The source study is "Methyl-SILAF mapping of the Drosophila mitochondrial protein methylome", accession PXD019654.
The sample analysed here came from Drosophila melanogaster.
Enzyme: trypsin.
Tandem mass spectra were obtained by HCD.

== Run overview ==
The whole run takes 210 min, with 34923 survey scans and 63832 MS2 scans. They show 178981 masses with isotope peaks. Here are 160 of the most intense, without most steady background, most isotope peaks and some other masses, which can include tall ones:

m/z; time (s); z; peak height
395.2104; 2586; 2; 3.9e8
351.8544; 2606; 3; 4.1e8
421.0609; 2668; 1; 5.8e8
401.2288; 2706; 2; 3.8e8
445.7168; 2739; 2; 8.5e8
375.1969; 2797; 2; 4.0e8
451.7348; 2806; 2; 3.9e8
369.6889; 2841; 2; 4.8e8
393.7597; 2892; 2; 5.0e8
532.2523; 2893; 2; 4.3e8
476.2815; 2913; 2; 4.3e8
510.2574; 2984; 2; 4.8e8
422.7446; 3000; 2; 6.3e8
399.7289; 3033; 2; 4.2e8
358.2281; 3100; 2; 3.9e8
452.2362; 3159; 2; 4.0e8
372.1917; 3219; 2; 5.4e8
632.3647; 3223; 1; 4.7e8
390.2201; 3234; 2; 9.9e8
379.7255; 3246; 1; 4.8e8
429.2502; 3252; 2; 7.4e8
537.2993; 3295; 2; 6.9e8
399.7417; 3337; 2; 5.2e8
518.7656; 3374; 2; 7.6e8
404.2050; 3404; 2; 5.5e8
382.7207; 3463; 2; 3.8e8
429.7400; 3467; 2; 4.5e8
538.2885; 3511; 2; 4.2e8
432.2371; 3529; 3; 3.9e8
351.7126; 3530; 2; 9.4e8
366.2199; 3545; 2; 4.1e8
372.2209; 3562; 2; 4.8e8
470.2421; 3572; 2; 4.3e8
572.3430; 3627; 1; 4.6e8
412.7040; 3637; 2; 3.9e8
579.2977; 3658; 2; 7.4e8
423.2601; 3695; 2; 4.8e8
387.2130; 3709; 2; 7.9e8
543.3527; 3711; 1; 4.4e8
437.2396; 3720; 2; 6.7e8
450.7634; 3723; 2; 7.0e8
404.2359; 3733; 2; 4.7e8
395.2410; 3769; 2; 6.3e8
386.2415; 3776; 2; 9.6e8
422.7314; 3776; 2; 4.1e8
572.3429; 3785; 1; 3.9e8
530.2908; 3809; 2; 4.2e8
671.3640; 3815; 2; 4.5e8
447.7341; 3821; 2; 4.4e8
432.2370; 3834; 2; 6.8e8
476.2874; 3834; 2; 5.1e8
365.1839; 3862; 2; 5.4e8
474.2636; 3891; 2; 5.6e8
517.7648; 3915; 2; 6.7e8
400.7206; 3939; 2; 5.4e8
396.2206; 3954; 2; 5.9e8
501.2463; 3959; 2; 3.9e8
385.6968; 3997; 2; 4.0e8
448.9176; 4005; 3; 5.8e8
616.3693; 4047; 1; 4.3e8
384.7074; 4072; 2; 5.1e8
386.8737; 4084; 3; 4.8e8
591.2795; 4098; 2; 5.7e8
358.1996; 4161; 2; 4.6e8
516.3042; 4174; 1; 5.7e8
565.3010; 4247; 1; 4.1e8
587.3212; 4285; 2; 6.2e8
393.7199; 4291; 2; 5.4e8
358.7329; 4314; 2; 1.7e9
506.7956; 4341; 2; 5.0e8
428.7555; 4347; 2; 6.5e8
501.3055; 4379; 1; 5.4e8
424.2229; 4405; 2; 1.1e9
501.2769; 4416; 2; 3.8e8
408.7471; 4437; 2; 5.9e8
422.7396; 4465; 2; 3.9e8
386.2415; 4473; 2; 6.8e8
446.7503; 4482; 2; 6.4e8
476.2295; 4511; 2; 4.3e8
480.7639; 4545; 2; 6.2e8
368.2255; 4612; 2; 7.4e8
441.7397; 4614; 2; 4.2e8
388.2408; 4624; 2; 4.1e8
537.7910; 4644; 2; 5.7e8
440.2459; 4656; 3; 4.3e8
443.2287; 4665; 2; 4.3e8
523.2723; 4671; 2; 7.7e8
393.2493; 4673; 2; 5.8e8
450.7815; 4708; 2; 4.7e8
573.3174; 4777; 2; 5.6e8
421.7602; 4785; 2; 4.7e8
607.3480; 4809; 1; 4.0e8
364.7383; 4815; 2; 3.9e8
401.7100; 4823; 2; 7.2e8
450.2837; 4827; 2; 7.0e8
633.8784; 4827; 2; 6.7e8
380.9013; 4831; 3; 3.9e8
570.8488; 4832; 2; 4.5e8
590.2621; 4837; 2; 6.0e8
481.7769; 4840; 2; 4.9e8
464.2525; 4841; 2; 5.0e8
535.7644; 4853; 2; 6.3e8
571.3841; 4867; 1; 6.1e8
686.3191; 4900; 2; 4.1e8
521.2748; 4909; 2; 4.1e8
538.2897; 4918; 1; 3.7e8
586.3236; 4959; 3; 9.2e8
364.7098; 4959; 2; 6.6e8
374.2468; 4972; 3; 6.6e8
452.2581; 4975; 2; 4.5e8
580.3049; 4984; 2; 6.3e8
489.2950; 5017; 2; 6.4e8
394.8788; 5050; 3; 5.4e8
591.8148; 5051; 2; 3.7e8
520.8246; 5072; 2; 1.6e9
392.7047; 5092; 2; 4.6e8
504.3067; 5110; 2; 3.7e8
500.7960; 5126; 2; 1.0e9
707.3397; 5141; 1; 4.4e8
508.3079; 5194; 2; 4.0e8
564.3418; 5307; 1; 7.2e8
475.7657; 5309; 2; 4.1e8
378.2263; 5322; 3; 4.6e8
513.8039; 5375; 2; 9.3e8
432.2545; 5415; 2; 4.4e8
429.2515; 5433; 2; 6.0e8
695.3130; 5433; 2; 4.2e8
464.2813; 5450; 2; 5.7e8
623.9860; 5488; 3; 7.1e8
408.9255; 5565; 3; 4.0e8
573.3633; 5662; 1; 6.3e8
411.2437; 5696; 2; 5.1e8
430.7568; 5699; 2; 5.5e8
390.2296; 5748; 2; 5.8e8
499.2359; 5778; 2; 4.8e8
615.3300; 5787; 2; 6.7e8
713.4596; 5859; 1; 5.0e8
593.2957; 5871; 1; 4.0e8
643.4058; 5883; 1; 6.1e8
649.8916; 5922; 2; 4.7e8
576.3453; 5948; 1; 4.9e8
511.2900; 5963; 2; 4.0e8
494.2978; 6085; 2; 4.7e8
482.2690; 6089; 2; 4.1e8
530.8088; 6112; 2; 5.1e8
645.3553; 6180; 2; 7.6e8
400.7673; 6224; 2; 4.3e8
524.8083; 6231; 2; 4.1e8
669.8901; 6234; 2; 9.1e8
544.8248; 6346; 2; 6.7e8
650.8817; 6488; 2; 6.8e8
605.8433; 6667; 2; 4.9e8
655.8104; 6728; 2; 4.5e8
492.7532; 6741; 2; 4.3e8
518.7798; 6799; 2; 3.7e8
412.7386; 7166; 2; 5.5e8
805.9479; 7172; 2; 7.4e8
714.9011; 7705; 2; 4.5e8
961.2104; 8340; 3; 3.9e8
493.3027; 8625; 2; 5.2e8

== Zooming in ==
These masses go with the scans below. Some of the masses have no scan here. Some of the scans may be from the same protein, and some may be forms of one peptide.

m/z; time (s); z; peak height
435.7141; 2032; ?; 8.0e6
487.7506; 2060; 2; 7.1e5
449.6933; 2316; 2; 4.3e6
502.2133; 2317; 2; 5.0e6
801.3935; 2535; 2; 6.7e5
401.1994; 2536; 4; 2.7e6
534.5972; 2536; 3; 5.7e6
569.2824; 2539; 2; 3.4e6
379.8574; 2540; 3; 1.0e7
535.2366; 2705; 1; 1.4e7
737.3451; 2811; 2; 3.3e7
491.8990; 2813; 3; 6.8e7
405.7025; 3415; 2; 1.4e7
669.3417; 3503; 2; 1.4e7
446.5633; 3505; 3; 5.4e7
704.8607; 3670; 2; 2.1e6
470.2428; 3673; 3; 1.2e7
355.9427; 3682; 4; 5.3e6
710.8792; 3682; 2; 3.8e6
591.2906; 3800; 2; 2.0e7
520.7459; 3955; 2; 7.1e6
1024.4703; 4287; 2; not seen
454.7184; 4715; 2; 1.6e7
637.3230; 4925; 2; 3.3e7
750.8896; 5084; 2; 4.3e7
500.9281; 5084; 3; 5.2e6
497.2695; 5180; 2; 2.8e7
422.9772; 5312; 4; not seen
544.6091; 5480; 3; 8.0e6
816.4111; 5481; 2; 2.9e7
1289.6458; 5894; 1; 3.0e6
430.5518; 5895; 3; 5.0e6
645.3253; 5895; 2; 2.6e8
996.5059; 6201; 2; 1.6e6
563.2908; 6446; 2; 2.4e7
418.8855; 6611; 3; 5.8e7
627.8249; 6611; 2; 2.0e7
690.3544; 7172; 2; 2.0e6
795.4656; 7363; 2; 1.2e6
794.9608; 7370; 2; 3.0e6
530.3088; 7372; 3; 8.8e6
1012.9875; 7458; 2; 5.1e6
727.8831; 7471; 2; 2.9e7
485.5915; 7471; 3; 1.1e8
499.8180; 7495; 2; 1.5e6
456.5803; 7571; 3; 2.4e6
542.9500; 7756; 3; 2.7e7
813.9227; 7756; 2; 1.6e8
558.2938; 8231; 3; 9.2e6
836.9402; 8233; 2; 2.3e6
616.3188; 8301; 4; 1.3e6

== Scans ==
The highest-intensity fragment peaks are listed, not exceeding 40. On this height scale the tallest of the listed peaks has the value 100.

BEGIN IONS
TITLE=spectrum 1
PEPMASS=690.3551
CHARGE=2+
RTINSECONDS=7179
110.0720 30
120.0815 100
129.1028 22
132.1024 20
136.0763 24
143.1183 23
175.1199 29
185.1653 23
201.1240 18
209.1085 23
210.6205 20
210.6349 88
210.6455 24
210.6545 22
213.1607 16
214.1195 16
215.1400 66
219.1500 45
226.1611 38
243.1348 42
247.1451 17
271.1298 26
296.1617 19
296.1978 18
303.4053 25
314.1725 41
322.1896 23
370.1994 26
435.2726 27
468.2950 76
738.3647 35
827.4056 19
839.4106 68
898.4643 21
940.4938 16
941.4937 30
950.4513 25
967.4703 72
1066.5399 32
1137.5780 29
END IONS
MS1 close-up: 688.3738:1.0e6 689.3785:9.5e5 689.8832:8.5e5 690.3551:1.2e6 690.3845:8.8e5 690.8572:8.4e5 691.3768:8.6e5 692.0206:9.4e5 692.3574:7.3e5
Top candidate: ELAVQTGMDIFR (confident)
Ion assignments:
imm(F) 120.08
y1+ 175.12
a2+ 215.14
b2+ 243.13
b3-H2O+ 296.16
b3+ 314.17
y2+ 322.19
y3+ 435.27
y6+ 738.36
y7+ 839.41
y8-NH3+ 950.45
y8+ 967.47
y9+ 1066.54
y10+ 1137.58

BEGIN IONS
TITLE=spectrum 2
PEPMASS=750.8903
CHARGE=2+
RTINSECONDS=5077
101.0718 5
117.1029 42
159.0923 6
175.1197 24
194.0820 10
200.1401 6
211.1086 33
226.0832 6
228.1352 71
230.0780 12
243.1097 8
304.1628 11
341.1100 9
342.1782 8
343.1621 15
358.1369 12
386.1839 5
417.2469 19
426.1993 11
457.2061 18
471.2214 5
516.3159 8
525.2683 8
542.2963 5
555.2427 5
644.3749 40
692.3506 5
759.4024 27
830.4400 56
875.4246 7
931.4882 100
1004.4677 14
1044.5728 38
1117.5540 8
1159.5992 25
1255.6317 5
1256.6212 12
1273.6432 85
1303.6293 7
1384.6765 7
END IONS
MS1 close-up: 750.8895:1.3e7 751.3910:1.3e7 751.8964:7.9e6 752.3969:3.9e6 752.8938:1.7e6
Top candidate: VQNDLTADQVLER (confident)
Ion assignments:
imm(Q) 101.07
y1+ 175.12
a2+ 200.14
b2-NH3+ 211.11
b2+ 228.14
int(ND) 230.08
int(QN) 243.11
y2+ 304.16
b3+ 342.18
int(NDL) 343.16
int(QND) 358.14
y3+ 417.25
b4+ 457.21
int(QNDL) 471.22
y4+ 516.32
y5+ 644.37
y12-H2O++ 692.35
y6+ 759.40
y7+ 830.44
y8+ 931.49
y9+ 1044.57
y10+ 1159.60
y11-H2O+ 1255.63
y11-NH3+ 1256.62
y11+ 1273.64
y12-NH3+ 1384.68

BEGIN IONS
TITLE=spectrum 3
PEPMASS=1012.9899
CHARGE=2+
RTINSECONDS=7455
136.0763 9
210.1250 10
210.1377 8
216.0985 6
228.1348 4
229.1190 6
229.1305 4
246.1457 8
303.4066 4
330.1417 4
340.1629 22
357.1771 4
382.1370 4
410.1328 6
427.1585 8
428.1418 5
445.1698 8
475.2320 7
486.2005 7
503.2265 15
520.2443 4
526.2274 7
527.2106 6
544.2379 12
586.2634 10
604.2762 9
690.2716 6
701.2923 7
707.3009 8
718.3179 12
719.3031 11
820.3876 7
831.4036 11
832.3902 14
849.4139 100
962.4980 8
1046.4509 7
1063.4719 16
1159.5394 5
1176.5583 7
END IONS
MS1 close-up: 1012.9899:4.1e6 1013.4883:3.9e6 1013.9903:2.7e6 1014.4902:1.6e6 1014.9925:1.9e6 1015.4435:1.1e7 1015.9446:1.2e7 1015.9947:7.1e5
Top candidate: SGNADVYLNEIPGGQYTNL (fairly confident)
Ion assignments:
imm(Y) 136.08
int(TN) 216.10
y2-H2O+ 228.13
y2-NH3+ 229.12
y2+ 246.15
b4+ 330.14
int(PGGQ) 340.16
int(LNE) 357.18
b5-H2O+ 427.16
b5-NH3+ 428.14
b5+ 445.17
int(PGGQY) 503.23
int(YLNE) 520.24
b6-H2O+ 526.23
b6-NH3+ 527.21
b6+ 544.24
int(PGGQYT) 604.28
b7-NH3+ 690.27
b7+ 707.30
b8+ 820.39
y8-H2O+ 831.40
y8-NH3+ 832.39
y8+ 849.41
y9+ 962.50
b10-NH3+ 1046.45
b10+ 1063.47
b11-NH3+ 1159.54
b11+ 1176.56

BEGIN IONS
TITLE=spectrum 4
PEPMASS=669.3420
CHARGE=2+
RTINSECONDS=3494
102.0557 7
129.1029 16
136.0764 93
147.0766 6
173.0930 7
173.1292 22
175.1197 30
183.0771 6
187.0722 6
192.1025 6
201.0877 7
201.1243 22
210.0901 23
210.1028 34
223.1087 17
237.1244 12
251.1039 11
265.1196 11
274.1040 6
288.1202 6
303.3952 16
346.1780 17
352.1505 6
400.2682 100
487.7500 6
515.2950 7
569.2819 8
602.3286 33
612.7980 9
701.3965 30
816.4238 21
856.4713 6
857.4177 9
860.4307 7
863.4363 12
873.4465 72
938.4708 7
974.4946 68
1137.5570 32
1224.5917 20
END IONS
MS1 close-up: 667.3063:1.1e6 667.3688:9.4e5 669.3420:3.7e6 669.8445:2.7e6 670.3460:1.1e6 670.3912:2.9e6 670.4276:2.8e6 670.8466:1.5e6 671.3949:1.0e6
Top candidate: ISYTGDVSDPKR (confident)
Ion assignments:
imm(Y) 136.08
a2+ 173.13
y1+ 175.12
b2+ 201.12
int(SY-CO) 223.11
int(YT-CO) 237.12
int(SY) 251.10
int(YT) 265.12
int(TGD) 274.10
b3-H2O+ 346.18
int(SYT) 352.15
y3+ 400.27
y9++ 487.75
y4+ 515.30
y10++ 569.28
y5+ 602.33
y11++ 612.80
y6+ 701.40
y7+ 816.42
y8+ 873.45
y9+ 974.49
y10+ 1137.56
y11+ 1224.59

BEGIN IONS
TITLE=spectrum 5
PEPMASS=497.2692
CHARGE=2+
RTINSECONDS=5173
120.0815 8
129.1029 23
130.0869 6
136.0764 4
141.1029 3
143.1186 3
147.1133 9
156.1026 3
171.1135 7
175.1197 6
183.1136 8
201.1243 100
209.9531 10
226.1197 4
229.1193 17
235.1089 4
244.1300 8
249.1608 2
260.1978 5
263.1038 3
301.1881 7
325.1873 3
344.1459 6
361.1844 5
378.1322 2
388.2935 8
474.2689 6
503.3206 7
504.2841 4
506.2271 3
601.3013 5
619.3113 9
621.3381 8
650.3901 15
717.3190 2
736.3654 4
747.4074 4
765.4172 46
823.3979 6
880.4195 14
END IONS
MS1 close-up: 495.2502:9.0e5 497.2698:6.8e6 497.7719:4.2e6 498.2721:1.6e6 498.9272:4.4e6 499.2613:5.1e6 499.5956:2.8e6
Top candidate: DLDFDKLK (confident)
Ion assignments:
imm(F) 120.08
y1-H2O+ 129.10
y1-NH3+ 130.09
y1+ 147.11
a2+ 201.12
b2+ 229.12
int(DF-CO) 235.11
int(DK) 244.13
y2+ 260.20
int(DF) 263.10
b3+ 344.15
int(DFD) 378.13
y3+ 388.29
y4+ 503.32
int(FDKL) 504.28
int(DFDK) 506.23
y5+ 650.39
b6-NH3+ 717.32
y6-H2O+ 747.41
y6+ 765.42

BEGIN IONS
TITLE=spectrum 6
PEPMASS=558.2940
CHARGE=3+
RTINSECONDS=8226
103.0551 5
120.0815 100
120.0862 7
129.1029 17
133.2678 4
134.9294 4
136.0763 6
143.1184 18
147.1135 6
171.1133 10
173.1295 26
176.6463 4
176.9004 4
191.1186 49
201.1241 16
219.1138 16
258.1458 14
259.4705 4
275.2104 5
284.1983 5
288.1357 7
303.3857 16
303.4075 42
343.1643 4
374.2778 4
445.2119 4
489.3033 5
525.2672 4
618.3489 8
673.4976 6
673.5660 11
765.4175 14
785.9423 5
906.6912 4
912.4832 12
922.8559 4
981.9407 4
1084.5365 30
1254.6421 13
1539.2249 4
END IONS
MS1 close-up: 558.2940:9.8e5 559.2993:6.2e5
Top candidate: AFSLGLGDFFEDVKK (confident)
Ion assignments:
imm(F) 120.08
y1-H2O+ 129.10
int(LG-CO) 143.12
y1+ 147.11
int(LG) 171.11
int(SL-CO) 173.13
a2+ 191.12
int(SL) 201.12
b2+ 219.11
int(SLG) 258.15
y2+ 275.21
int(LGL) 284.20
b3-H2O+ 288.14
int(GLGD) 343.16
y3+ 374.28
y4+ 489.30
y5+ 618.35
y6+ 765.42
y7+ 912.48
y9+ 1084.54
y11+ 1254.64

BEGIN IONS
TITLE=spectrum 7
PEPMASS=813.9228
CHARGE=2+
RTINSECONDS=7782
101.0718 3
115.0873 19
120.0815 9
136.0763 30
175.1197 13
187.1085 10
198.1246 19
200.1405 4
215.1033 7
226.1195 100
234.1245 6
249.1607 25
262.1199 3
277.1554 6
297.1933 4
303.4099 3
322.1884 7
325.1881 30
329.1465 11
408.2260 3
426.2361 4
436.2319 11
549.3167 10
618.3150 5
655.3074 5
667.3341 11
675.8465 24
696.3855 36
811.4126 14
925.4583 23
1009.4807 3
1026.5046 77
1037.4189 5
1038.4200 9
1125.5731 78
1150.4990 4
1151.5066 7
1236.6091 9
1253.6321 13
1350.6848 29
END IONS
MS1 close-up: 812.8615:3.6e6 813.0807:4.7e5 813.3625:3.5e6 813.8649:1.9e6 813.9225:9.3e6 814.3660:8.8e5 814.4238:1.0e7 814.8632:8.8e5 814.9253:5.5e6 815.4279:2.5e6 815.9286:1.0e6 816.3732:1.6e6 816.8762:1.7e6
Top candidate: LYPQVTNDFLNFR (confident)
Ion assignments:
imm(Q) 101.07
imm(F) 120.08
imm(Y) 136.08
y1+ 175.12
int(PQ-CO) 198.12
int(PQ) 226.12
int(NF-CO) 234.12
a2+ 249.16
int(NF) 262.12
b2+ 277.16
y2+ 322.19
int(PQV) 325.19
int(PQVT) 426.24
y3+ 436.23
y4+ 549.32
y10-H2O++ 618.32
int(PQVTND) 655.31
y11-NH3++ 667.33
y11++ 675.85
y5+ 696.39
y6+ 811.41
y7+ 925.46
y8-NH3+ 1009.48
y8+ 1026.50
y9+ 1125.57
y10-NH3+ 1236.61
y10+ 1253.63
y11+ 1350.68

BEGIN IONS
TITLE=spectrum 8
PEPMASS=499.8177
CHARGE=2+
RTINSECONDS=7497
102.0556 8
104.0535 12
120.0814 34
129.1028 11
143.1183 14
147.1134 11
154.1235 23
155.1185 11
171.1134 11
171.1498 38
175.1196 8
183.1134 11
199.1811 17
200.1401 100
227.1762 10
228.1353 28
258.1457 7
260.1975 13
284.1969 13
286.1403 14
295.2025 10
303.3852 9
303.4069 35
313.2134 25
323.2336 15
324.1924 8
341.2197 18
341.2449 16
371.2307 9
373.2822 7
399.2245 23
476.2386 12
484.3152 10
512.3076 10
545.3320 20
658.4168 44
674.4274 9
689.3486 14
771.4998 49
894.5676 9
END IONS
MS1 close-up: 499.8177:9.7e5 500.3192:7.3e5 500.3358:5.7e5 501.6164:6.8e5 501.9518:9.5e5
Top candidate: NLLLGDIIK (confident)
Ion assignments:
y1-H2O+ 129.10
y1+ 147.11
a2+ 200.14
b2+ 228.14
y2+ 260.20
int(LLG) 284.20
int(LGD) 286.14
b3-NH3+ 324.19
b3+ 341.22
y3+ 373.28
int(LLGD) 399.22
y5+ 545.33
y6+ 658.42
y7+ 771.50

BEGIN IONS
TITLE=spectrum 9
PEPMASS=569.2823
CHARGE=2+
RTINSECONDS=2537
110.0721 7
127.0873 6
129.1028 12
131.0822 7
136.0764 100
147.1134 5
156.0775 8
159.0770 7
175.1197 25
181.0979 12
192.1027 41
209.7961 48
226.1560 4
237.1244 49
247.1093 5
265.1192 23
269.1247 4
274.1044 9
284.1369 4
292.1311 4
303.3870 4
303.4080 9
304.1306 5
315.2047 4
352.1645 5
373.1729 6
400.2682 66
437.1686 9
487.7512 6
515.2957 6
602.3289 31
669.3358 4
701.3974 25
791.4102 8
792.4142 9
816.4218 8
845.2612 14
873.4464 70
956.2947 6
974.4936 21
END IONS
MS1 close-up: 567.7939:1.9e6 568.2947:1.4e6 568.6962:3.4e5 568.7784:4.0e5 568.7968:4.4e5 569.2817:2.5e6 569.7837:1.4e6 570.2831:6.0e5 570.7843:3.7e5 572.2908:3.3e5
Relative to scan 4, the neutral mass is about 200.12 Da lighter. Shared peaks include that scan's y3+, y4+, y5+, y6+, y7+, y8+, y9+ and y9++.
Top candidate: YTGDVSDPKR (confident)
Ion assignments:
int(TG-CO) 131.08
imm(Y) 136.08
int(TG) 159.08
y1+ 175.12
int(PK) 226.16
a2+ 237.12
b2-H2O+ 247.11
b2+ 265.12
int(TGD) 274.10
b3-H2O+ 304.13
int(TGDV) 373.17
y3+ 400.27
b4+ 437.17
y9++ 487.75
y4+ 515.30
y5+ 602.33
y6+ 701.40
y7+ 816.42
y8+ 873.45
y9+ 974.49

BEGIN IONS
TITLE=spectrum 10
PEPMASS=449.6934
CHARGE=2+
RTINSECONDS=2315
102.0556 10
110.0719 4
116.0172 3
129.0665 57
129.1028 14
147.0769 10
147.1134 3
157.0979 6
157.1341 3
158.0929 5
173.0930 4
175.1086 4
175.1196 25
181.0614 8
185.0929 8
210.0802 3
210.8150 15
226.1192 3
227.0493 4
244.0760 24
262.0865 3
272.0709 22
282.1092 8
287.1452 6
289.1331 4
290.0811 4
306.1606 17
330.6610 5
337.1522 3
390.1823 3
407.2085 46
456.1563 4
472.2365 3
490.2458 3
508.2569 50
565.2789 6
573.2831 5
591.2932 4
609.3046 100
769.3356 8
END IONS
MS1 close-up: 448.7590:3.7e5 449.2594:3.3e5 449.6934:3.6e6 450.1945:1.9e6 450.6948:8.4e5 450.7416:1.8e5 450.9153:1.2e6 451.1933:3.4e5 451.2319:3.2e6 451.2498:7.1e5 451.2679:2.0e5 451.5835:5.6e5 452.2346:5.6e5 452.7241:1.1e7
Top candidate: EC[+57.0215]TTTMR (confident)
Ion assignments:
a1+ 102.06
y1-NH3+ 158.09
y1+ 175.12
a2+ 262.09
b2-H2O+ 272.07
y2-NH3+ 289.13
b2+ 290.08
y2+ 306.16
y3-NH3+ 390.18
y3+ 407.21
y4-H2O+ 490.25
y4+ 508.26
y5-H2O+ 591.29
y5+ 609.30
y6+ 769.34

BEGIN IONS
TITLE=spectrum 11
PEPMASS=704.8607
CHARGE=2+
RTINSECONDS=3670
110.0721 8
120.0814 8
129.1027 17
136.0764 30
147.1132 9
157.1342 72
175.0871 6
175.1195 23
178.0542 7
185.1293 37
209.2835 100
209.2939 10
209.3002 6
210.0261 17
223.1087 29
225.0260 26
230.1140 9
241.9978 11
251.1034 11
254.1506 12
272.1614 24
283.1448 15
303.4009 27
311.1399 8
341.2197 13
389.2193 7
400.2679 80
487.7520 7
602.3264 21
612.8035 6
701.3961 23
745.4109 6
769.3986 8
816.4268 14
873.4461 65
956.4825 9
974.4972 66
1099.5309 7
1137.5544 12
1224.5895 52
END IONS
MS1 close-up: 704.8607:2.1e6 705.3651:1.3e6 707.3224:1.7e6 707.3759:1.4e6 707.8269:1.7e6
Compared with scan 4, the neutral mass is about 71.04 Da heavier. The peaks in common include that scan's y6+, y7+, y8+, y9+, y9++, y10+, y11+ and y11++. Moved by the same mass: scan 4's b2+ to 272.16 (b3+ here).
Top candidate: AISYTGDVSDPKR (confident)
Ion assignments:
imm(Y) 136.08
a2+ 157.13
y1+ 175.12
b2+ 185.13
int(SY-CO) 223.11
int(SY) 251.10
b3-H2O+ 254.15
b3+ 272.16
y3+ 400.27
y9++ 487.75
y5+ 602.33
y11++ 612.80
y6+ 701.40
y7+ 816.43
y8+ 873.45
y9-H2O+ 956.48
y9+ 974.50
y10+ 1137.55
y11+ 1224.59

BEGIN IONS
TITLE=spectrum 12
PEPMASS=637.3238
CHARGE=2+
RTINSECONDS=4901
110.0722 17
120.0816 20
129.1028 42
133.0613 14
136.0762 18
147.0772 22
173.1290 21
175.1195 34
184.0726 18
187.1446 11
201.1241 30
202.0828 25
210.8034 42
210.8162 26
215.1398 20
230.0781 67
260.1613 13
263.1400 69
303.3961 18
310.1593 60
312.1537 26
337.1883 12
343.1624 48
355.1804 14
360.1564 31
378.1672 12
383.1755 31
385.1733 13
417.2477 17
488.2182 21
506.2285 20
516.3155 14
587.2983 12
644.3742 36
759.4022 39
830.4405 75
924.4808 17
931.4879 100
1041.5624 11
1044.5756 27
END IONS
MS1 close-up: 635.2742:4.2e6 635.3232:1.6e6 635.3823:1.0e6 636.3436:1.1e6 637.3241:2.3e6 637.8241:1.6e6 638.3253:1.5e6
Compared with scan 2, this peptide measures about 227.13 Da lighter. Shared peaks include scan 2's y1+, y3+, y4+, y5+, y6+, y7+, y8+ and y9+. Moved by the same mass: that scan's b4+ to 230.08 (b2+ here).
Top candidate: NDLTADQVLER (confident)
Ion assignments:
y1+ 175.12
int(LT-CO) 187.14
a2+ 202.08
int(LT) 215.14
b2+ 230.08
b3+ 343.16
y3+ 417.25
y4+ 516.32
y5+ 644.37
y6+ 759.40
y7+ 830.44
y8+ 931.49
y9+ 1044.58

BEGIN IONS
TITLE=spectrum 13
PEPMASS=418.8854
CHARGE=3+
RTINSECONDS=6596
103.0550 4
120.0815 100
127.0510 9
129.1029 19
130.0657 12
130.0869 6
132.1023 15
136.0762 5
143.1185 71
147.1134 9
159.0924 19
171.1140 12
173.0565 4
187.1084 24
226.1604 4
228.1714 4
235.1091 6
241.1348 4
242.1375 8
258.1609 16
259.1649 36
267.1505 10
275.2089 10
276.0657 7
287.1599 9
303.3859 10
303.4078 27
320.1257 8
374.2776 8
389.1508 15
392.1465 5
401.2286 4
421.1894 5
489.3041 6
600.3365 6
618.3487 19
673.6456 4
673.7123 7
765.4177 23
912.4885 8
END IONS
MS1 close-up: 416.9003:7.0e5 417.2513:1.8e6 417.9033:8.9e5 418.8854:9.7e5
Compared with scan 6, this peptide measures about 418.23 Da lighter. Recurring here: that scan's y1+, y2+, y3+, y4+, y5+, y6+ and y7+.
Top candidate: GLGDFFEDVKK (confident)
Ion assignments:
imm(F) 120.08
y1-H2O+ 129.10
y1-NH3+ 130.09
a2+ 143.12
y1+ 147.11
b2+ 171.11
int(GD) 173.06
int(VK) 228.17
y2+ 275.21
int(GDF) 320.13
y3+ 374.28
int(FED) 392.15
y4+ 489.30
y5-H2O+ 600.34
y5+ 618.35
y6+ 765.42
y7+ 912.49

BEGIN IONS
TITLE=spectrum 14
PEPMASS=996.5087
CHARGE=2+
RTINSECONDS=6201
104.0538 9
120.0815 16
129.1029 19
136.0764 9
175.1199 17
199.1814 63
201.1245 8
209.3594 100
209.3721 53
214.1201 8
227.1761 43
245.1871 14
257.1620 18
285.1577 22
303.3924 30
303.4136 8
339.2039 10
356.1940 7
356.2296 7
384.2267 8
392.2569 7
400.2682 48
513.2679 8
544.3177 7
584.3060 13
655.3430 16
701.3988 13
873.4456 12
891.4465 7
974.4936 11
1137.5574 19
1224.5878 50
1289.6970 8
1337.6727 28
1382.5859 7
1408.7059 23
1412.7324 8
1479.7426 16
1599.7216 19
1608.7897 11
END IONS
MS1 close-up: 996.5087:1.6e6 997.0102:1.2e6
Against scan 11, this peptide measures about 583.30 Da heavier. Recurring here: that scan's y1+, y3+, y6+, y8+, y9+, y10+ and y11+.
Top candidate: AGGVVEAAISYTGDVSDPKR (confident)
Ion assignments:
imm(Y) 136.08
y1+ 175.12
int(IS) 201.12
int(GGV) 214.12
a4+ 257.16
b4+ 285.16
a5+ 356.23
b5+ 384.23
y3+ 400.27
b6+ 513.27
b7+ 584.31
b8+ 655.34
y6+ 701.40
y8+ 873.45
y9+ 974.49
y10+ 1137.56
y11+ 1224.59
y12+ 1337.67
y13+ 1408.71
y14+ 1479.74
y15+ 1608.79

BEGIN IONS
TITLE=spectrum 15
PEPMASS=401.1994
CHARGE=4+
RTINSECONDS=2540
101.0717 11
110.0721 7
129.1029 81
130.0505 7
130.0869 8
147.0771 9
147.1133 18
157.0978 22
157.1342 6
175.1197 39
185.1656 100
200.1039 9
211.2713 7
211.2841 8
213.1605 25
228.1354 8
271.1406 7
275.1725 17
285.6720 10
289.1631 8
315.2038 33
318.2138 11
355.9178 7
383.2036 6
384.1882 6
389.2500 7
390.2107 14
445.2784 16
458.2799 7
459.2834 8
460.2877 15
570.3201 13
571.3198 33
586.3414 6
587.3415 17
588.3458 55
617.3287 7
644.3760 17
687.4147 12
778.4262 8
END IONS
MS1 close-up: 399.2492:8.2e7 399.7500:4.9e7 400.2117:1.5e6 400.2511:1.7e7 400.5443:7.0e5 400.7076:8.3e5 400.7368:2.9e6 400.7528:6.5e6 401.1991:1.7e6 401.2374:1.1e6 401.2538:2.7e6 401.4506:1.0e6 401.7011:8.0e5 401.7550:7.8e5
Top candidate: KELQESHTC[+57.0215]VTNR (fairly confident)
Ion assignments:
imm(Q) 101.07
imm(H) 110.07
y1+ 175.12
y2+ 289.16
y3+ 390.21

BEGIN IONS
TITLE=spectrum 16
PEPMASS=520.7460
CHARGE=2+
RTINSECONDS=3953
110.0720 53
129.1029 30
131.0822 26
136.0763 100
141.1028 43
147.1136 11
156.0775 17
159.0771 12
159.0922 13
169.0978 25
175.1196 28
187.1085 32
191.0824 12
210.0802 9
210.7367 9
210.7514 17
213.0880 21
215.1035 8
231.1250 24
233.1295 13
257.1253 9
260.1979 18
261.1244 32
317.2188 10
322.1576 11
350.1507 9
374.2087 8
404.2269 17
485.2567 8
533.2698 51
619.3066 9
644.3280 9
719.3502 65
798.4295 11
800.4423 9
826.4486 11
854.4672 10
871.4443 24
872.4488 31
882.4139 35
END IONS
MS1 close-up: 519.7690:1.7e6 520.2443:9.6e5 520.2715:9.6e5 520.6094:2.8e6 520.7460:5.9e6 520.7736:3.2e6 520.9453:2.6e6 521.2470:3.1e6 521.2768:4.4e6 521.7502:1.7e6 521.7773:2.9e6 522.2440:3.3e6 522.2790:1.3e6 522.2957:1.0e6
Top candidate: SAYWEQTR (confident)
Ion assignments:
a2+ 131.08
imm(Y) 136.08
b2+ 159.08
imm(W) 159.09
y1+ 175.12
y3+ 404.23
y4+ 533.27
y5+ 719.35
y6+ 882.41

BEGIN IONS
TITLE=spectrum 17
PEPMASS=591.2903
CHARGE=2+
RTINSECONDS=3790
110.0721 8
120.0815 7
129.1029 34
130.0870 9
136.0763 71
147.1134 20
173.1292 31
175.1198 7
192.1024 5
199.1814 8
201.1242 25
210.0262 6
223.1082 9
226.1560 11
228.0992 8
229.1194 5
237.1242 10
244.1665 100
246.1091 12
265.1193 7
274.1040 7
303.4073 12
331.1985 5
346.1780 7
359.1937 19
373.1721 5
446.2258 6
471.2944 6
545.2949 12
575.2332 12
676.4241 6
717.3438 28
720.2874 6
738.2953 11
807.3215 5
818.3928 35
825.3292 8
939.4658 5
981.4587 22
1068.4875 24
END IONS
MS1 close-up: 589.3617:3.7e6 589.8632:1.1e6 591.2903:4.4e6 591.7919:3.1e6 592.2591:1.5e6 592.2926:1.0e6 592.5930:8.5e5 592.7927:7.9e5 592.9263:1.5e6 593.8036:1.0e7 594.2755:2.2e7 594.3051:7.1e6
Compared with scan 4, this peptide measures about 156.10 Da lighter. Recurring here: that scan's b2+. Shifted by that mass: scan 4's y3+ to 244.17 (y2+ here), y4+ to 359.19 (y3+ here), y5+ to 446.23 (y4+ here), y6+ to 545.29 (y5+ here), y8+ to 717.34 (y7+ here).
Top candidate: ISYTGDVSDPK (confident)
Ion assignments:
y1-H2O+ 129.10
y1-NH3+ 130.09
imm(Y) 136.08
y1+ 147.11
a2+ 173.13
b2+ 201.12
y2-H2O+ 226.16
int(YT-CO) 237.12
y2+ 244.17
int(YT) 265.12
int(TGD) 274.10
b3-H2O+ 346.18
y3+ 359.19
int(TGDV) 373.17
y4+ 446.23
y5+ 545.29
y7+ 717.34
y8+ 818.39
y9+ 981.46
y10+ 1068.49

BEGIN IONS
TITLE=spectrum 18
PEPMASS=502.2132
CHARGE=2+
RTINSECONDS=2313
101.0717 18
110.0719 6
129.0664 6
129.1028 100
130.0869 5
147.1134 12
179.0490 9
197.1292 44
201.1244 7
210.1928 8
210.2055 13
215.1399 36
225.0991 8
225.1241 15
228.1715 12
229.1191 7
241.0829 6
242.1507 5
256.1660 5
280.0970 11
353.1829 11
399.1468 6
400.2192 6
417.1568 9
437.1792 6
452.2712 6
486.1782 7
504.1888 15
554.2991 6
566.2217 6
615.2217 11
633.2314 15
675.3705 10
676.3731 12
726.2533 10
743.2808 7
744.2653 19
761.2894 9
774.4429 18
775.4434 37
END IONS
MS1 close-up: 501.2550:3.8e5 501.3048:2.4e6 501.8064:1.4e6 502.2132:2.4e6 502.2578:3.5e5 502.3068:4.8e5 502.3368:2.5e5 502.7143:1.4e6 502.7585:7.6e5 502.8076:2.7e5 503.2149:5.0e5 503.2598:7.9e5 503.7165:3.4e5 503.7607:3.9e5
Top candidate: ELQESHTC[+57.0215] (confident)
Ion assignments:
imm(Q) 101.07
imm(H) 110.07
y1+ 179.05
a2+ 215.14
b2-H2O+ 225.12
y2+ 280.10
b3-H2O+ 353.18
y3-H2O+ 399.15
y3+ 417.16
y4-H2O+ 486.18
y4+ 504.19
y5-H2O+ 615.22
y5+ 633.23
y6-H2O+ 743.28
y6-NH3+ 744.27
y6+ 761.29

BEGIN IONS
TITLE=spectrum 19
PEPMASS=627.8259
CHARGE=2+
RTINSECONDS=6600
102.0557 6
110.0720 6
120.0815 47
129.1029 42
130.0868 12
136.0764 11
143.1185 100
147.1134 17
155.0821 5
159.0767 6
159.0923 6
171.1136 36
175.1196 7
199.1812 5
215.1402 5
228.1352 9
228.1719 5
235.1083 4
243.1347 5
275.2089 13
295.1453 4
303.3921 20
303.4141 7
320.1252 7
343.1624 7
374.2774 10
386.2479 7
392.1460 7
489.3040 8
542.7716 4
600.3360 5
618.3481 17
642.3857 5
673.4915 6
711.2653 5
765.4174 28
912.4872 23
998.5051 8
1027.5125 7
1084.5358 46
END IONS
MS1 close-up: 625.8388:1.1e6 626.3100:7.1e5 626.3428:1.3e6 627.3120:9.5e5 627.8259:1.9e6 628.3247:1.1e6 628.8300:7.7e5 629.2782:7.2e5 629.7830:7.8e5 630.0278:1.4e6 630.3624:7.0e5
The same neutral mass as scan 13, at another charge and at about the same time. Recurring here: scan 13's b2+, y1+, y2+, y3+, y4+, y5+, y6+ and y7+.
Top candidate: GLGDFFEDVKK (confident)
Ion assignments:
imm(E) 102.06
imm(F) 120.08
y1-H2O+ 129.10
y1-NH3+ 130.09
a2+ 143.12
y1+ 147.11
b2+ 171.11
b3+ 228.14
int(VK) 228.17
y2+ 275.21
int(FF) 295.15
int(GDF) 320.13
b4+ 343.16
y3+ 374.28
int(FED) 392.15
y4+ 489.30
y9++ 542.77
y5-H2O+ 600.34
y5+ 618.35
y6+ 765.42
y7+ 912.49
y8+ 1027.51
y9+ 1084.54

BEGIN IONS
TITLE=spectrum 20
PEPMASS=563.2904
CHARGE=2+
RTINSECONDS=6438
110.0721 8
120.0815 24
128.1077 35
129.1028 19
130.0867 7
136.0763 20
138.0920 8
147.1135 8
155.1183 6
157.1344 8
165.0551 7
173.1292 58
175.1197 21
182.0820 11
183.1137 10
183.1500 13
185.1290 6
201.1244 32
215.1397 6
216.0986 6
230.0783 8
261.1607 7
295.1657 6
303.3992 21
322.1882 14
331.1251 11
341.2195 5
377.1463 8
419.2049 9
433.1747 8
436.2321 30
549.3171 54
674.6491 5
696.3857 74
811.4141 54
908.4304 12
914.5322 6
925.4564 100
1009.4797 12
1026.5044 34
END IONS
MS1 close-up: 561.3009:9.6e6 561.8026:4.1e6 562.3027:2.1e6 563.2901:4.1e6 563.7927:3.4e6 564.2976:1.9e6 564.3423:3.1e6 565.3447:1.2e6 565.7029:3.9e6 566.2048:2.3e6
Compared with scan 7, the neutral mass is about 501.26 Da lighter. Shared peaks include that scan's y1+, y2+, y3+, y4+, y5+, y6+, y7+ and y8+.
Top candidate: VTNDFLNFR (confident)
Ion assignments:
imm(F) 120.08
a2+ 173.13
y1+ 175.12
b2-H2O+ 183.11
b2+ 201.12
int(TN) 216.10
int(ND) 230.08
int(FL) 261.16
y2+ 322.19
int(TND) 331.13
int(NDF) 377.15
y3-NH3+ 419.20
y3+ 436.23
y4+ 549.32
y5+ 696.39
y6+ 811.41
y7-NH3+ 908.43
y7+ 925.46
y8-NH3+ 1009.48
y8+ 1026.50

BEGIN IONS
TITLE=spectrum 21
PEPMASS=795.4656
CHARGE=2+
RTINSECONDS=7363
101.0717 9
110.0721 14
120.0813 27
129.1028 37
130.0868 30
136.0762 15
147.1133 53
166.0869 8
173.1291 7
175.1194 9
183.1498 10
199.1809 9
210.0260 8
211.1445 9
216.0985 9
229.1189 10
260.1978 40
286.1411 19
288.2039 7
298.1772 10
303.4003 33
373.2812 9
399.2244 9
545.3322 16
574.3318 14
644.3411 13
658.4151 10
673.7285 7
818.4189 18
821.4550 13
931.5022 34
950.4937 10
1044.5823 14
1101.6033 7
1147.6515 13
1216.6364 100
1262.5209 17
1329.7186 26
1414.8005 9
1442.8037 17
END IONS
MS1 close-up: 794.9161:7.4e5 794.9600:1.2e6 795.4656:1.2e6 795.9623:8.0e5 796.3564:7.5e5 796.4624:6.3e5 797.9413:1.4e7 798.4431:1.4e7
Top candidate: AYREANLLLGDIIK at M+1 (confident)
Ion assignments:
y1-H2O+ 129.10
y1-NH3+ 130.09
imm(Y) 136.08
y1+ 147.11
int(DI) 229.12
y2+ 260.20
int(LGD) 286.14
y3+ 373.28
int(LLGD) 399.22
y5+ 545.33
y6+ 658.42
b7+ 818.42
b8+ 931.50
b9+ 1044.58
b10+ 1101.60
b11+ 1216.64
b12+ 1329.72
a13+ 1414.80
b13+ 1442.80

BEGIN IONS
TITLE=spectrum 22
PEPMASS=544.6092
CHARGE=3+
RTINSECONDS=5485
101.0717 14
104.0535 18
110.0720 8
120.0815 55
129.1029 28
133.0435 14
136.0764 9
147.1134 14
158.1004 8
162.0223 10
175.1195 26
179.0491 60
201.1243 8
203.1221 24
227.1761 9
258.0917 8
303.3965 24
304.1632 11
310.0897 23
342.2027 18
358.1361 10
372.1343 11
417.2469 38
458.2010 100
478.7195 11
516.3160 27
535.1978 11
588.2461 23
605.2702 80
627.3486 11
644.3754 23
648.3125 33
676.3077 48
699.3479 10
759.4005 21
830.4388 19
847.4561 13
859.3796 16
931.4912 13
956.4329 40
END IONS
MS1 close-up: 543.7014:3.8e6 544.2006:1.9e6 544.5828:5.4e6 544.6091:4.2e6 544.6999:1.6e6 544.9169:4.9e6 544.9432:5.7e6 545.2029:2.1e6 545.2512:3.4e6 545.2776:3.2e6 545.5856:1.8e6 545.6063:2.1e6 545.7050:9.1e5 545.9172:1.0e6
Compared with scan 2, this peptide measures about 131.04 Da heavier. Recurring here: scan 2's y1+, y2+, y3+, y4+, y5+, y6+, y7+ and y8+. Shifted by that mass: scan 2's b4+ to 588.25 (b5+ here).
Top candidate: MVQNDLTADQVLER (confident)
Ion assignments:
imm(Q) 101.07
imm(M) 104.05
y1+ 175.12
a2+ 203.12
y2+ 304.16
int(VLE) 342.20
int(QND) 358.14
y3+ 417.25
y4+ 516.32
b5+ 588.25
y5-NH3+ 627.35
y5+ 644.38
y6+ 759.40
y7+ 830.44
y8+ 931.49

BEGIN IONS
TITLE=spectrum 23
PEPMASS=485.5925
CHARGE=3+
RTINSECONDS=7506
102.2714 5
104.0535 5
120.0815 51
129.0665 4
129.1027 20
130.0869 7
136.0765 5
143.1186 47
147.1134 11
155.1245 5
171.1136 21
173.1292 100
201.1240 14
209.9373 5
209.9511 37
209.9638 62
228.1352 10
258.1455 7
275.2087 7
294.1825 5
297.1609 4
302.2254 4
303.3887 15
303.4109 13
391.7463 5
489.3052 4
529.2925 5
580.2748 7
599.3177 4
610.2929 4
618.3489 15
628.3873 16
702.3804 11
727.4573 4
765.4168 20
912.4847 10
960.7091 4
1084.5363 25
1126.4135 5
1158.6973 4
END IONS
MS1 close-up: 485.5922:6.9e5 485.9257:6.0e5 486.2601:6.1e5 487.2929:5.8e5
Relative to scan 19, the neutral mass is about 200.12 Da heavier. Recurring here: that scan's y1+, y2+, y4+, y5+, y6+, y7+ and y9+.
Top candidate: SLGLGDFFEDVKK (confident)
Ion assignments:
imm(F) 120.08
y1-H2O+ 129.10
y1-NH3+ 130.09
int(LG-CO) 143.12
y1+ 147.11
int(LG) 171.11
a2+ 173.13
b2+ 201.12
int(GLG) 228.14
b3+ 258.15
y2+ 275.21
y4+ 489.31
y10++ 599.32
y5+ 618.35
y6+ 765.42
y7+ 912.48
y9+ 1084.54

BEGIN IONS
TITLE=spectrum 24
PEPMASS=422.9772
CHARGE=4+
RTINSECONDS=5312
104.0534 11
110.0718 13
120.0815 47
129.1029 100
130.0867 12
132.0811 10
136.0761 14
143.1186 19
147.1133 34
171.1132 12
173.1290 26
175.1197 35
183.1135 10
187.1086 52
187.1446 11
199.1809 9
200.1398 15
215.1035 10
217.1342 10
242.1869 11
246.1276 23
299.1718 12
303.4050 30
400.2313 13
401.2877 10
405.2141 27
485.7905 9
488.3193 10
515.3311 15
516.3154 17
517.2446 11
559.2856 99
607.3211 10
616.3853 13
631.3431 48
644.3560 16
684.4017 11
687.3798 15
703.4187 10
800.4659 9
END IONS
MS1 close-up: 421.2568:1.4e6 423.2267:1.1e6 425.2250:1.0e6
Top candidate: C[+57.0215]IKDMAGLLKPESAR (fairly confident)
Ion assignments:
imm(M) 104.05
y1+ 175.12
a2+ 246.13
y9++ 485.79
b4+ 517.24
y5+ 559.29
y6+ 687.38
y7+ 800.47

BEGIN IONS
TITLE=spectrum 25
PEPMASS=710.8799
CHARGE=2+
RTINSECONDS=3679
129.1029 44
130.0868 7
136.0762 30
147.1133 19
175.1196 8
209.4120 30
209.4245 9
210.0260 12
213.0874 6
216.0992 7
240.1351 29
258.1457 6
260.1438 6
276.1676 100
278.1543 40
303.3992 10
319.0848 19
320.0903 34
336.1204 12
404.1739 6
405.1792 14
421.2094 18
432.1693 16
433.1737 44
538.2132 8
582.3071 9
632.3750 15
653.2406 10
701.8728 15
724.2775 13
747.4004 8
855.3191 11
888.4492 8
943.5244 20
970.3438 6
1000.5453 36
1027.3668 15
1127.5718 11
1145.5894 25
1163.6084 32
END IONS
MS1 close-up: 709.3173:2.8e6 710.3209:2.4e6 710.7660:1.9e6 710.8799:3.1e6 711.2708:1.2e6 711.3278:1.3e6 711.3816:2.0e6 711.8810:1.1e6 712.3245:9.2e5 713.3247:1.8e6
Top candidate: EKYGPVDKLDTR (confident)
Ion assignments:
imm(Y) 136.08
y1+ 175.12
b2-H2O+ 240.14
b2+ 258.15
y2+ 276.17
b3+ 421.21
y10++ 582.31
y5+ 632.38
precursor-H2O++ 701.87
y6+ 747.40
y8+ 943.52
y9+ 1000.55
b10-H2O+ 1127.57
b10+ 1145.59
y10+ 1163.61

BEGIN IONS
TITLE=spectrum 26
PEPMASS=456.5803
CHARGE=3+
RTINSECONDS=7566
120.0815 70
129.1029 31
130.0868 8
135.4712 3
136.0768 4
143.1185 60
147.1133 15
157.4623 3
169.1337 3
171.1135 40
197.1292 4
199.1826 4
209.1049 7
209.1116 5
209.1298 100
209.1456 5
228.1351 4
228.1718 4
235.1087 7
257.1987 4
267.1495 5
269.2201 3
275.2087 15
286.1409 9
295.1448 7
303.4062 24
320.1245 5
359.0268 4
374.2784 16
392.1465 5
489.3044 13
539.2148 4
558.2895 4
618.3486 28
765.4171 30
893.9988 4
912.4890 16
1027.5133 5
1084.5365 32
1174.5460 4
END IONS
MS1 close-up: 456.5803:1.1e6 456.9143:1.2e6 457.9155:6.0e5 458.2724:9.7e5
Relative to scan 23, the neutral mass is about 87.04 Da lighter. The peaks in common include scan 23's y1+, y2+, y4+, y5+, y6+, y7+ and y9+. Moved by the same mass: scan 23's b3+ to 171.11 (b2+ here).
Top candidate: LGLGDFFEDVKK (confident)
Ion assignments:
imm(F) 120.08
y1-H2O+ 129.10
y1-NH3+ 130.09
a2+ 143.12
y1+ 147.11
b2+ 171.11
int(GLG) 228.14
int(VK) 228.17
y2-H2O+ 257.20
int(FF-CO) 267.15
y2+ 275.21
int(LGD) 286.14
int(FF) 295.14
int(GDF) 320.12
y3+ 374.28
int(FED) 392.15
y4+ 489.30
int(DFFE) 539.21
y5+ 618.35
y6+ 765.42
y7+ 912.49
y8+ 1027.51
y9+ 1084.54

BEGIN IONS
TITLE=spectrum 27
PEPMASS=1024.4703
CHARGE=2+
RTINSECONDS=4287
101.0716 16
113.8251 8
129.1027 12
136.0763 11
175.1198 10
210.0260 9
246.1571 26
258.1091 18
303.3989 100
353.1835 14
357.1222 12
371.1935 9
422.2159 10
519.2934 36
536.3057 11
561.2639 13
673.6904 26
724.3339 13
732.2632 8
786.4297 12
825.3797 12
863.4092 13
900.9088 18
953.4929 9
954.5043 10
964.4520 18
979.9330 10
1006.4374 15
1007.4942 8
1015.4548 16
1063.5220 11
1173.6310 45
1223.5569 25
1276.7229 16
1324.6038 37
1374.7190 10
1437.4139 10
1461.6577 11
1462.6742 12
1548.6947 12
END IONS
Compared with scan 18, this peptide measures about 1044.51 Da heavier. Moved by the same mass: that scan's y1+ to 1223.56 (y11+ here), y2+ to 1324.60 (y12+ here), y3+ to 1461.66 (y13+ here), y4+ to 1548.69 (y14+ here).
Top candidate: ELQESHTC[+57.0215]VTNRDVMSAA (confident)
Ion assignments:
imm(Q) 101.07
b3-H2O+ 353.18
b3+ 371.19
b6+ 724.33
b7+ 825.38
y8+ 863.41
b15++ 900.91
y9+ 964.45
b17++ 979.93
precursor-H2O++ 1015.45
y10+ 1063.52
y11+ 1223.56
y12+ 1324.60
y13+ 1461.66
y14+ 1548.69

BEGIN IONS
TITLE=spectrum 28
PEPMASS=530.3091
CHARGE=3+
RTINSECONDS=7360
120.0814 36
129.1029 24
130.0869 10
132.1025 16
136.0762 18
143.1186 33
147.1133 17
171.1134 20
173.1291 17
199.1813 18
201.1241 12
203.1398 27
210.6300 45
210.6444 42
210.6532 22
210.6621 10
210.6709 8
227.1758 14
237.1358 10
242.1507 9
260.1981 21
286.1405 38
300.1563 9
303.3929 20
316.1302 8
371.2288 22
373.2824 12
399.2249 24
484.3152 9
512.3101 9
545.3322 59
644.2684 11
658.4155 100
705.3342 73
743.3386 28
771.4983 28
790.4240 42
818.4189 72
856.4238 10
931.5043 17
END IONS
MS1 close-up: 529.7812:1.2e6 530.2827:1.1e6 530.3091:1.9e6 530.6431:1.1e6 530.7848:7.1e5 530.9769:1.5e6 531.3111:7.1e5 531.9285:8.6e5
Against scan 8, the neutral mass is about 590.28 Da heavier. The peaks in common include scan 8's y1+, y2+, y3+, y5+, y6+ and y7+. Moved by the same mass: that scan's b2+ to 818.42 (b7+ here), b3+ to 931.50 (b8+ here).
Top candidate: AYREANLLLGDIIK (confident)
Ion assignments:
y1-H2O+ 129.10
y1-NH3+ 130.09
imm(Y) 136.08
int(LG-CO) 143.12
y1+ 147.11
int(LG) 171.11
int(LL-CO) 199.18
int(LL) 227.18
y2+ 260.20
int(LGD) 286.14
y3+ 373.28
int(LLGD) 399.22
y5+ 545.33
y6+ 658.42
b6+ 705.33
y7+ 771.50
a7+ 790.42
b7+ 818.42
b8+ 931.50

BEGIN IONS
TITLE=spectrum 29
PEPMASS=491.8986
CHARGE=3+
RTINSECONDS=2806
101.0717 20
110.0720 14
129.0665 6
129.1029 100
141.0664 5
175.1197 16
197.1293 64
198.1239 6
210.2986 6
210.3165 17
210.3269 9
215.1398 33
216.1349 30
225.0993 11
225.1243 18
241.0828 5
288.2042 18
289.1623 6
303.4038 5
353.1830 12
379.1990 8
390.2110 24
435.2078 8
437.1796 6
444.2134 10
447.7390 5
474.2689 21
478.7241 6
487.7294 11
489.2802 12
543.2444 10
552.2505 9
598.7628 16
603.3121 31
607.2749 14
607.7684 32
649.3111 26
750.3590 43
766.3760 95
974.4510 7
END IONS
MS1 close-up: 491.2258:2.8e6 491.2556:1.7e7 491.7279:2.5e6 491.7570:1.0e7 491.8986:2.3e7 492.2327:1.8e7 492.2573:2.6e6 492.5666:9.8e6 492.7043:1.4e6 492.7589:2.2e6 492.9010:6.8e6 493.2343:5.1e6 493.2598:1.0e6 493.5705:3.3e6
Relative to scan 15, this peptide measures about 128.09 Da lighter. The peaks in common include scan 15's y1+, y2+ and y3+.
Top candidate: ELQESHTC[+57.0215]VTNR (confident)
Ion assignments:
imm(Q) 101.07
imm(H) 110.07
y1+ 175.12
a2+ 215.14
b2-H2O+ 225.12
y2+ 289.16
b3-H2O+ 353.18
y3+ 390.21
y7-H2O++ 435.21
y7++ 444.21
y8-H2O++ 478.72
y8++ 487.73
y4+ 489.28
y9-H2O++ 543.24
y9++ 552.25
y10-H2O++ 607.27
y10-NH3++ 607.77
y5+ 649.31
y6+ 750.36
y8+ 974.45
Likely also present: SKYEGELR, charge 2, m/z 491.26; its peaks: b2+ 216.13, y2+ 288.20, b3+ 379.20, y4+ 474.27, y5+ 603.31, y6+ 766.38

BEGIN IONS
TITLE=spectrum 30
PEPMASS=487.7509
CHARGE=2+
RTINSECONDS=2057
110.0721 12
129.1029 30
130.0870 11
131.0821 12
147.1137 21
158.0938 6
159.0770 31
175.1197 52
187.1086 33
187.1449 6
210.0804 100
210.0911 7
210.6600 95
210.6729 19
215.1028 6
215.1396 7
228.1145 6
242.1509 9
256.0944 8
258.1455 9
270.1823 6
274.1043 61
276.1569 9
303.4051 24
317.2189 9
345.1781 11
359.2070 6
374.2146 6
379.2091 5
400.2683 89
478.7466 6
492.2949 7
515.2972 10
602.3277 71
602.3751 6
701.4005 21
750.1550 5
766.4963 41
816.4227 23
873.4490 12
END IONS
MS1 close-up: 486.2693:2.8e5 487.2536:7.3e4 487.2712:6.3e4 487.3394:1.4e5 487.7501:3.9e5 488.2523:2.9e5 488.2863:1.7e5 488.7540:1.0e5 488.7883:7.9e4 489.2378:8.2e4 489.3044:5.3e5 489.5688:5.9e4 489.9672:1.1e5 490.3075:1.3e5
Relative to scan 9, this peptide measures about 163.06 Da lighter. Shared peaks include that scan's y1+, y3+, y4+, y5+, y6+, y7+ and y8+. Shifted by that mass: scan 9's b4+ to 274.10 (b3+ here).
Top candidate: TGDVSDPKR (confident)
Ion assignments:
a2+ 131.08
y1-NH3+ 158.09
b2+ 159.08
y1+ 175.12
int(VS) 187.11
int(DV) 215.10
b3-H2O+ 256.09
b3+ 274.10
y3+ 400.27
precursor-H2O++ 478.75
y4+ 515.30
y5+ 602.33
y6+ 701.40
y7+ 816.42
y8+ 873.45

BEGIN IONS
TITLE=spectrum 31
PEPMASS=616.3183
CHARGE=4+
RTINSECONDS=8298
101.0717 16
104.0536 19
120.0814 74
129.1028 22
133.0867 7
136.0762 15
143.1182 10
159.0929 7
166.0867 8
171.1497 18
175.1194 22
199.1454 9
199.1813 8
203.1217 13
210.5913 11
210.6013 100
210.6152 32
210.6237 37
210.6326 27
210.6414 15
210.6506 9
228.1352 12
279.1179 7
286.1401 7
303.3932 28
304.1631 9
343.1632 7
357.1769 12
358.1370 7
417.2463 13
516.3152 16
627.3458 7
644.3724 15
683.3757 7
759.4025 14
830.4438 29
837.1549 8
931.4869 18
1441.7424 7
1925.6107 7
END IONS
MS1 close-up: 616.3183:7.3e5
Top candidate: VVGDLAQFMVQNDLTADQVLER at M+1 (fairly confident)
Ion assignments:
imm(Q) 101.07
imm(M) 104.05
imm(F) 120.08
a2+ 171.15
y1+ 175.12
b2+ 199.15
int(GDL) 286.14
y2+ 304.16
int(NDL) 343.16
int(GDLA) 357.18
int(QND) 358.14
y3+ 417.25
y4+ 516.32
y5-NH3+ 627.35
y5+ 644.37
b7+ 683.38
y6+ 759.40
b8+ 830.44
y8+ 931.49

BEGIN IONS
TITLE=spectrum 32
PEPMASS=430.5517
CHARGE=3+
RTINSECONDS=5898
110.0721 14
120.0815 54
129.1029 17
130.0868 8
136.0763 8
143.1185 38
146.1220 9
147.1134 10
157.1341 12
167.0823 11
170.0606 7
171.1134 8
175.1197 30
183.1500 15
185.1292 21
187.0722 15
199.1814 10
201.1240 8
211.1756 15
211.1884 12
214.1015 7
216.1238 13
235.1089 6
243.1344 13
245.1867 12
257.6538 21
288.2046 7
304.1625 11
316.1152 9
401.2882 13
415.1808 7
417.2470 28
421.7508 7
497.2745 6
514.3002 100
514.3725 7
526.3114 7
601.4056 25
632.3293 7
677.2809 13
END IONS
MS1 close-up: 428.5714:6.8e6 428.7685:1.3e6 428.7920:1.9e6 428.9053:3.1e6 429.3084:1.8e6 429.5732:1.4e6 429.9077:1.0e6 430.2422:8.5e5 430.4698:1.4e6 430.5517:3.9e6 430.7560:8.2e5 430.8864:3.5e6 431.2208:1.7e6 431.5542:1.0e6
Top candidate: VGEEFDVPLER (confident)
Ion assignments:
imm(F) 120.08
a2+ 129.10
y1+ 175.12
int(GE) 187.07
int(LE) 243.13
y4++ 257.65
y2+ 304.16
int(GEE) 316.12
b4+ 415.18
y3+ 417.25
y4-NH3+ 497.27
y4+ 514.30
b6+ 677.28

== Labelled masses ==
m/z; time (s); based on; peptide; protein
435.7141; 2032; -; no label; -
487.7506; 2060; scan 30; TGDVSDPKR; Pcb
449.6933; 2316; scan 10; EC[+57.0215]TTTMR; Pcb
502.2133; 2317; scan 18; ELQESHTC[+57.0215]; Pcb
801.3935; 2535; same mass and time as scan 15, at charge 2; KELQESHTC[+57.0215]VTNR; Pcb
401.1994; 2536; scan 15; KELQESHTC[+57.0215]VTNR; Pcb
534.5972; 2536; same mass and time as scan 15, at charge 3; KELQESHTC[+57.0215]VTNR; Pcb
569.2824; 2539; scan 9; YTGDVSDPKR; Pcb
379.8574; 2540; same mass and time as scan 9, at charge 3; YTGDVSDPKR; Pcb
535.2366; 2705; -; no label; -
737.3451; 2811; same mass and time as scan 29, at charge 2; ELQESHTC[+57.0215]VTNR; Pcb
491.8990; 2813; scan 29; ELQESHTC[+57.0215]VTNR; Pcb
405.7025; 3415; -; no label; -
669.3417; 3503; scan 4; ISYTGDVSDPKR; Pcb
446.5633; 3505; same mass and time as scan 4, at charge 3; ISYTGDVSDPKR; Pcb
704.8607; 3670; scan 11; AISYTGDVSDPKR; Pcb
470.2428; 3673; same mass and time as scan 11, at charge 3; AISYTGDVSDPKR; Pcb
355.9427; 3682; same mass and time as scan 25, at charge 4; EKYGPVDKLDTR; Pcb
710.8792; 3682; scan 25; EKYGPVDKLDTR; Pcb
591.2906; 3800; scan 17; ISYTGDVSDPK; Pcb
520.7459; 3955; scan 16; SAYWEQTR; Pcb
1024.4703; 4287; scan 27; ELQESHTC[+57.0215]VTNRDVMSAA; Pcb
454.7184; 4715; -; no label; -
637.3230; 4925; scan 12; NDLTADQVLER; Pcb
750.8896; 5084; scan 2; VQNDLTADQVLER; Pcb
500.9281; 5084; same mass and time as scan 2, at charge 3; VQNDLTADQVLER; Pcb
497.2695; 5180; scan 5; DLDFDKLK; Pcb
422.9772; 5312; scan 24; C[+57.0215]IKDMAGLLKPESAR; Pcb
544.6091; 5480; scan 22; MVQNDLTADQVLER; Pcb
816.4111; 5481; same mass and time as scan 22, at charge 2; MVQNDLTADQVLER; Pcb
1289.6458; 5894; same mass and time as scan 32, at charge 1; VGEEFDVPLER; Pcb
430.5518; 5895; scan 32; VGEEFDVPLER; Pcb
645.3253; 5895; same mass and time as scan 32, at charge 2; VGEEFDVPLER; Pcb
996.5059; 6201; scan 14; AGGVVEAAISYTGDVSDPKR; Pcb
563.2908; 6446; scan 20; VTNDFLNFR; Pcb
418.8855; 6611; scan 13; GLGDFFEDVKK; Pcb
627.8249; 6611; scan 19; GLGDFFEDVKK; Pcb
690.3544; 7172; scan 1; ELAVQTGMDIFR; Pcb
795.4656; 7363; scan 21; AYREANLLLGDIIK at M+1; Pcb
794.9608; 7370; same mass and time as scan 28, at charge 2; AYREANLLLGDIIK; Pcb
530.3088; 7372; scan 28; AYREANLLLGDIIK; Pcb
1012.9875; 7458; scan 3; SGNADVYLNEIPGGQYTNL; Pcb
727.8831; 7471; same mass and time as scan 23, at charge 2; SLGLGDFFEDVKK; Pcb
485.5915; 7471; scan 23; SLGLGDFFEDVKK; Pcb
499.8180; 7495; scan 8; NLLLGDIIK; Pcb
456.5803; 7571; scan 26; LGLGDFFEDVKK; Pcb
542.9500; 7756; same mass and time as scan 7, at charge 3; LYPQVTNDFLNFR; Pcb
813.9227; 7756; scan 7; LYPQVTNDFLNFR; Pcb
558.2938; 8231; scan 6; AFSLGLGDFFEDVKK; Pcb
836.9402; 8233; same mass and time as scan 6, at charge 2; AFSLGLGDFFEDVKK; Pcb
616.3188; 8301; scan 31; VVGDLAQFMVQNDLTADQVLER at M+1; Pcb

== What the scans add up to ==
- Scans 1, 2, 3, 4, 5, 6, 7, 8, 9, 10, 11, 12, 13, 14, 15, 16, 17, 18, 19, 20, 21, 22, 23, 24, 25, 26, 27, 28, 29, 30, 31 and 32: 30 peptides of Pyruvate carboxylase (Pcb, Q0E9E2). These scans cover residues 683-694, 715-734, 758-772, 854-861, 868-893, 897-925, 932-953, 1003-1054 and 1062-1072 of its 1197 residues.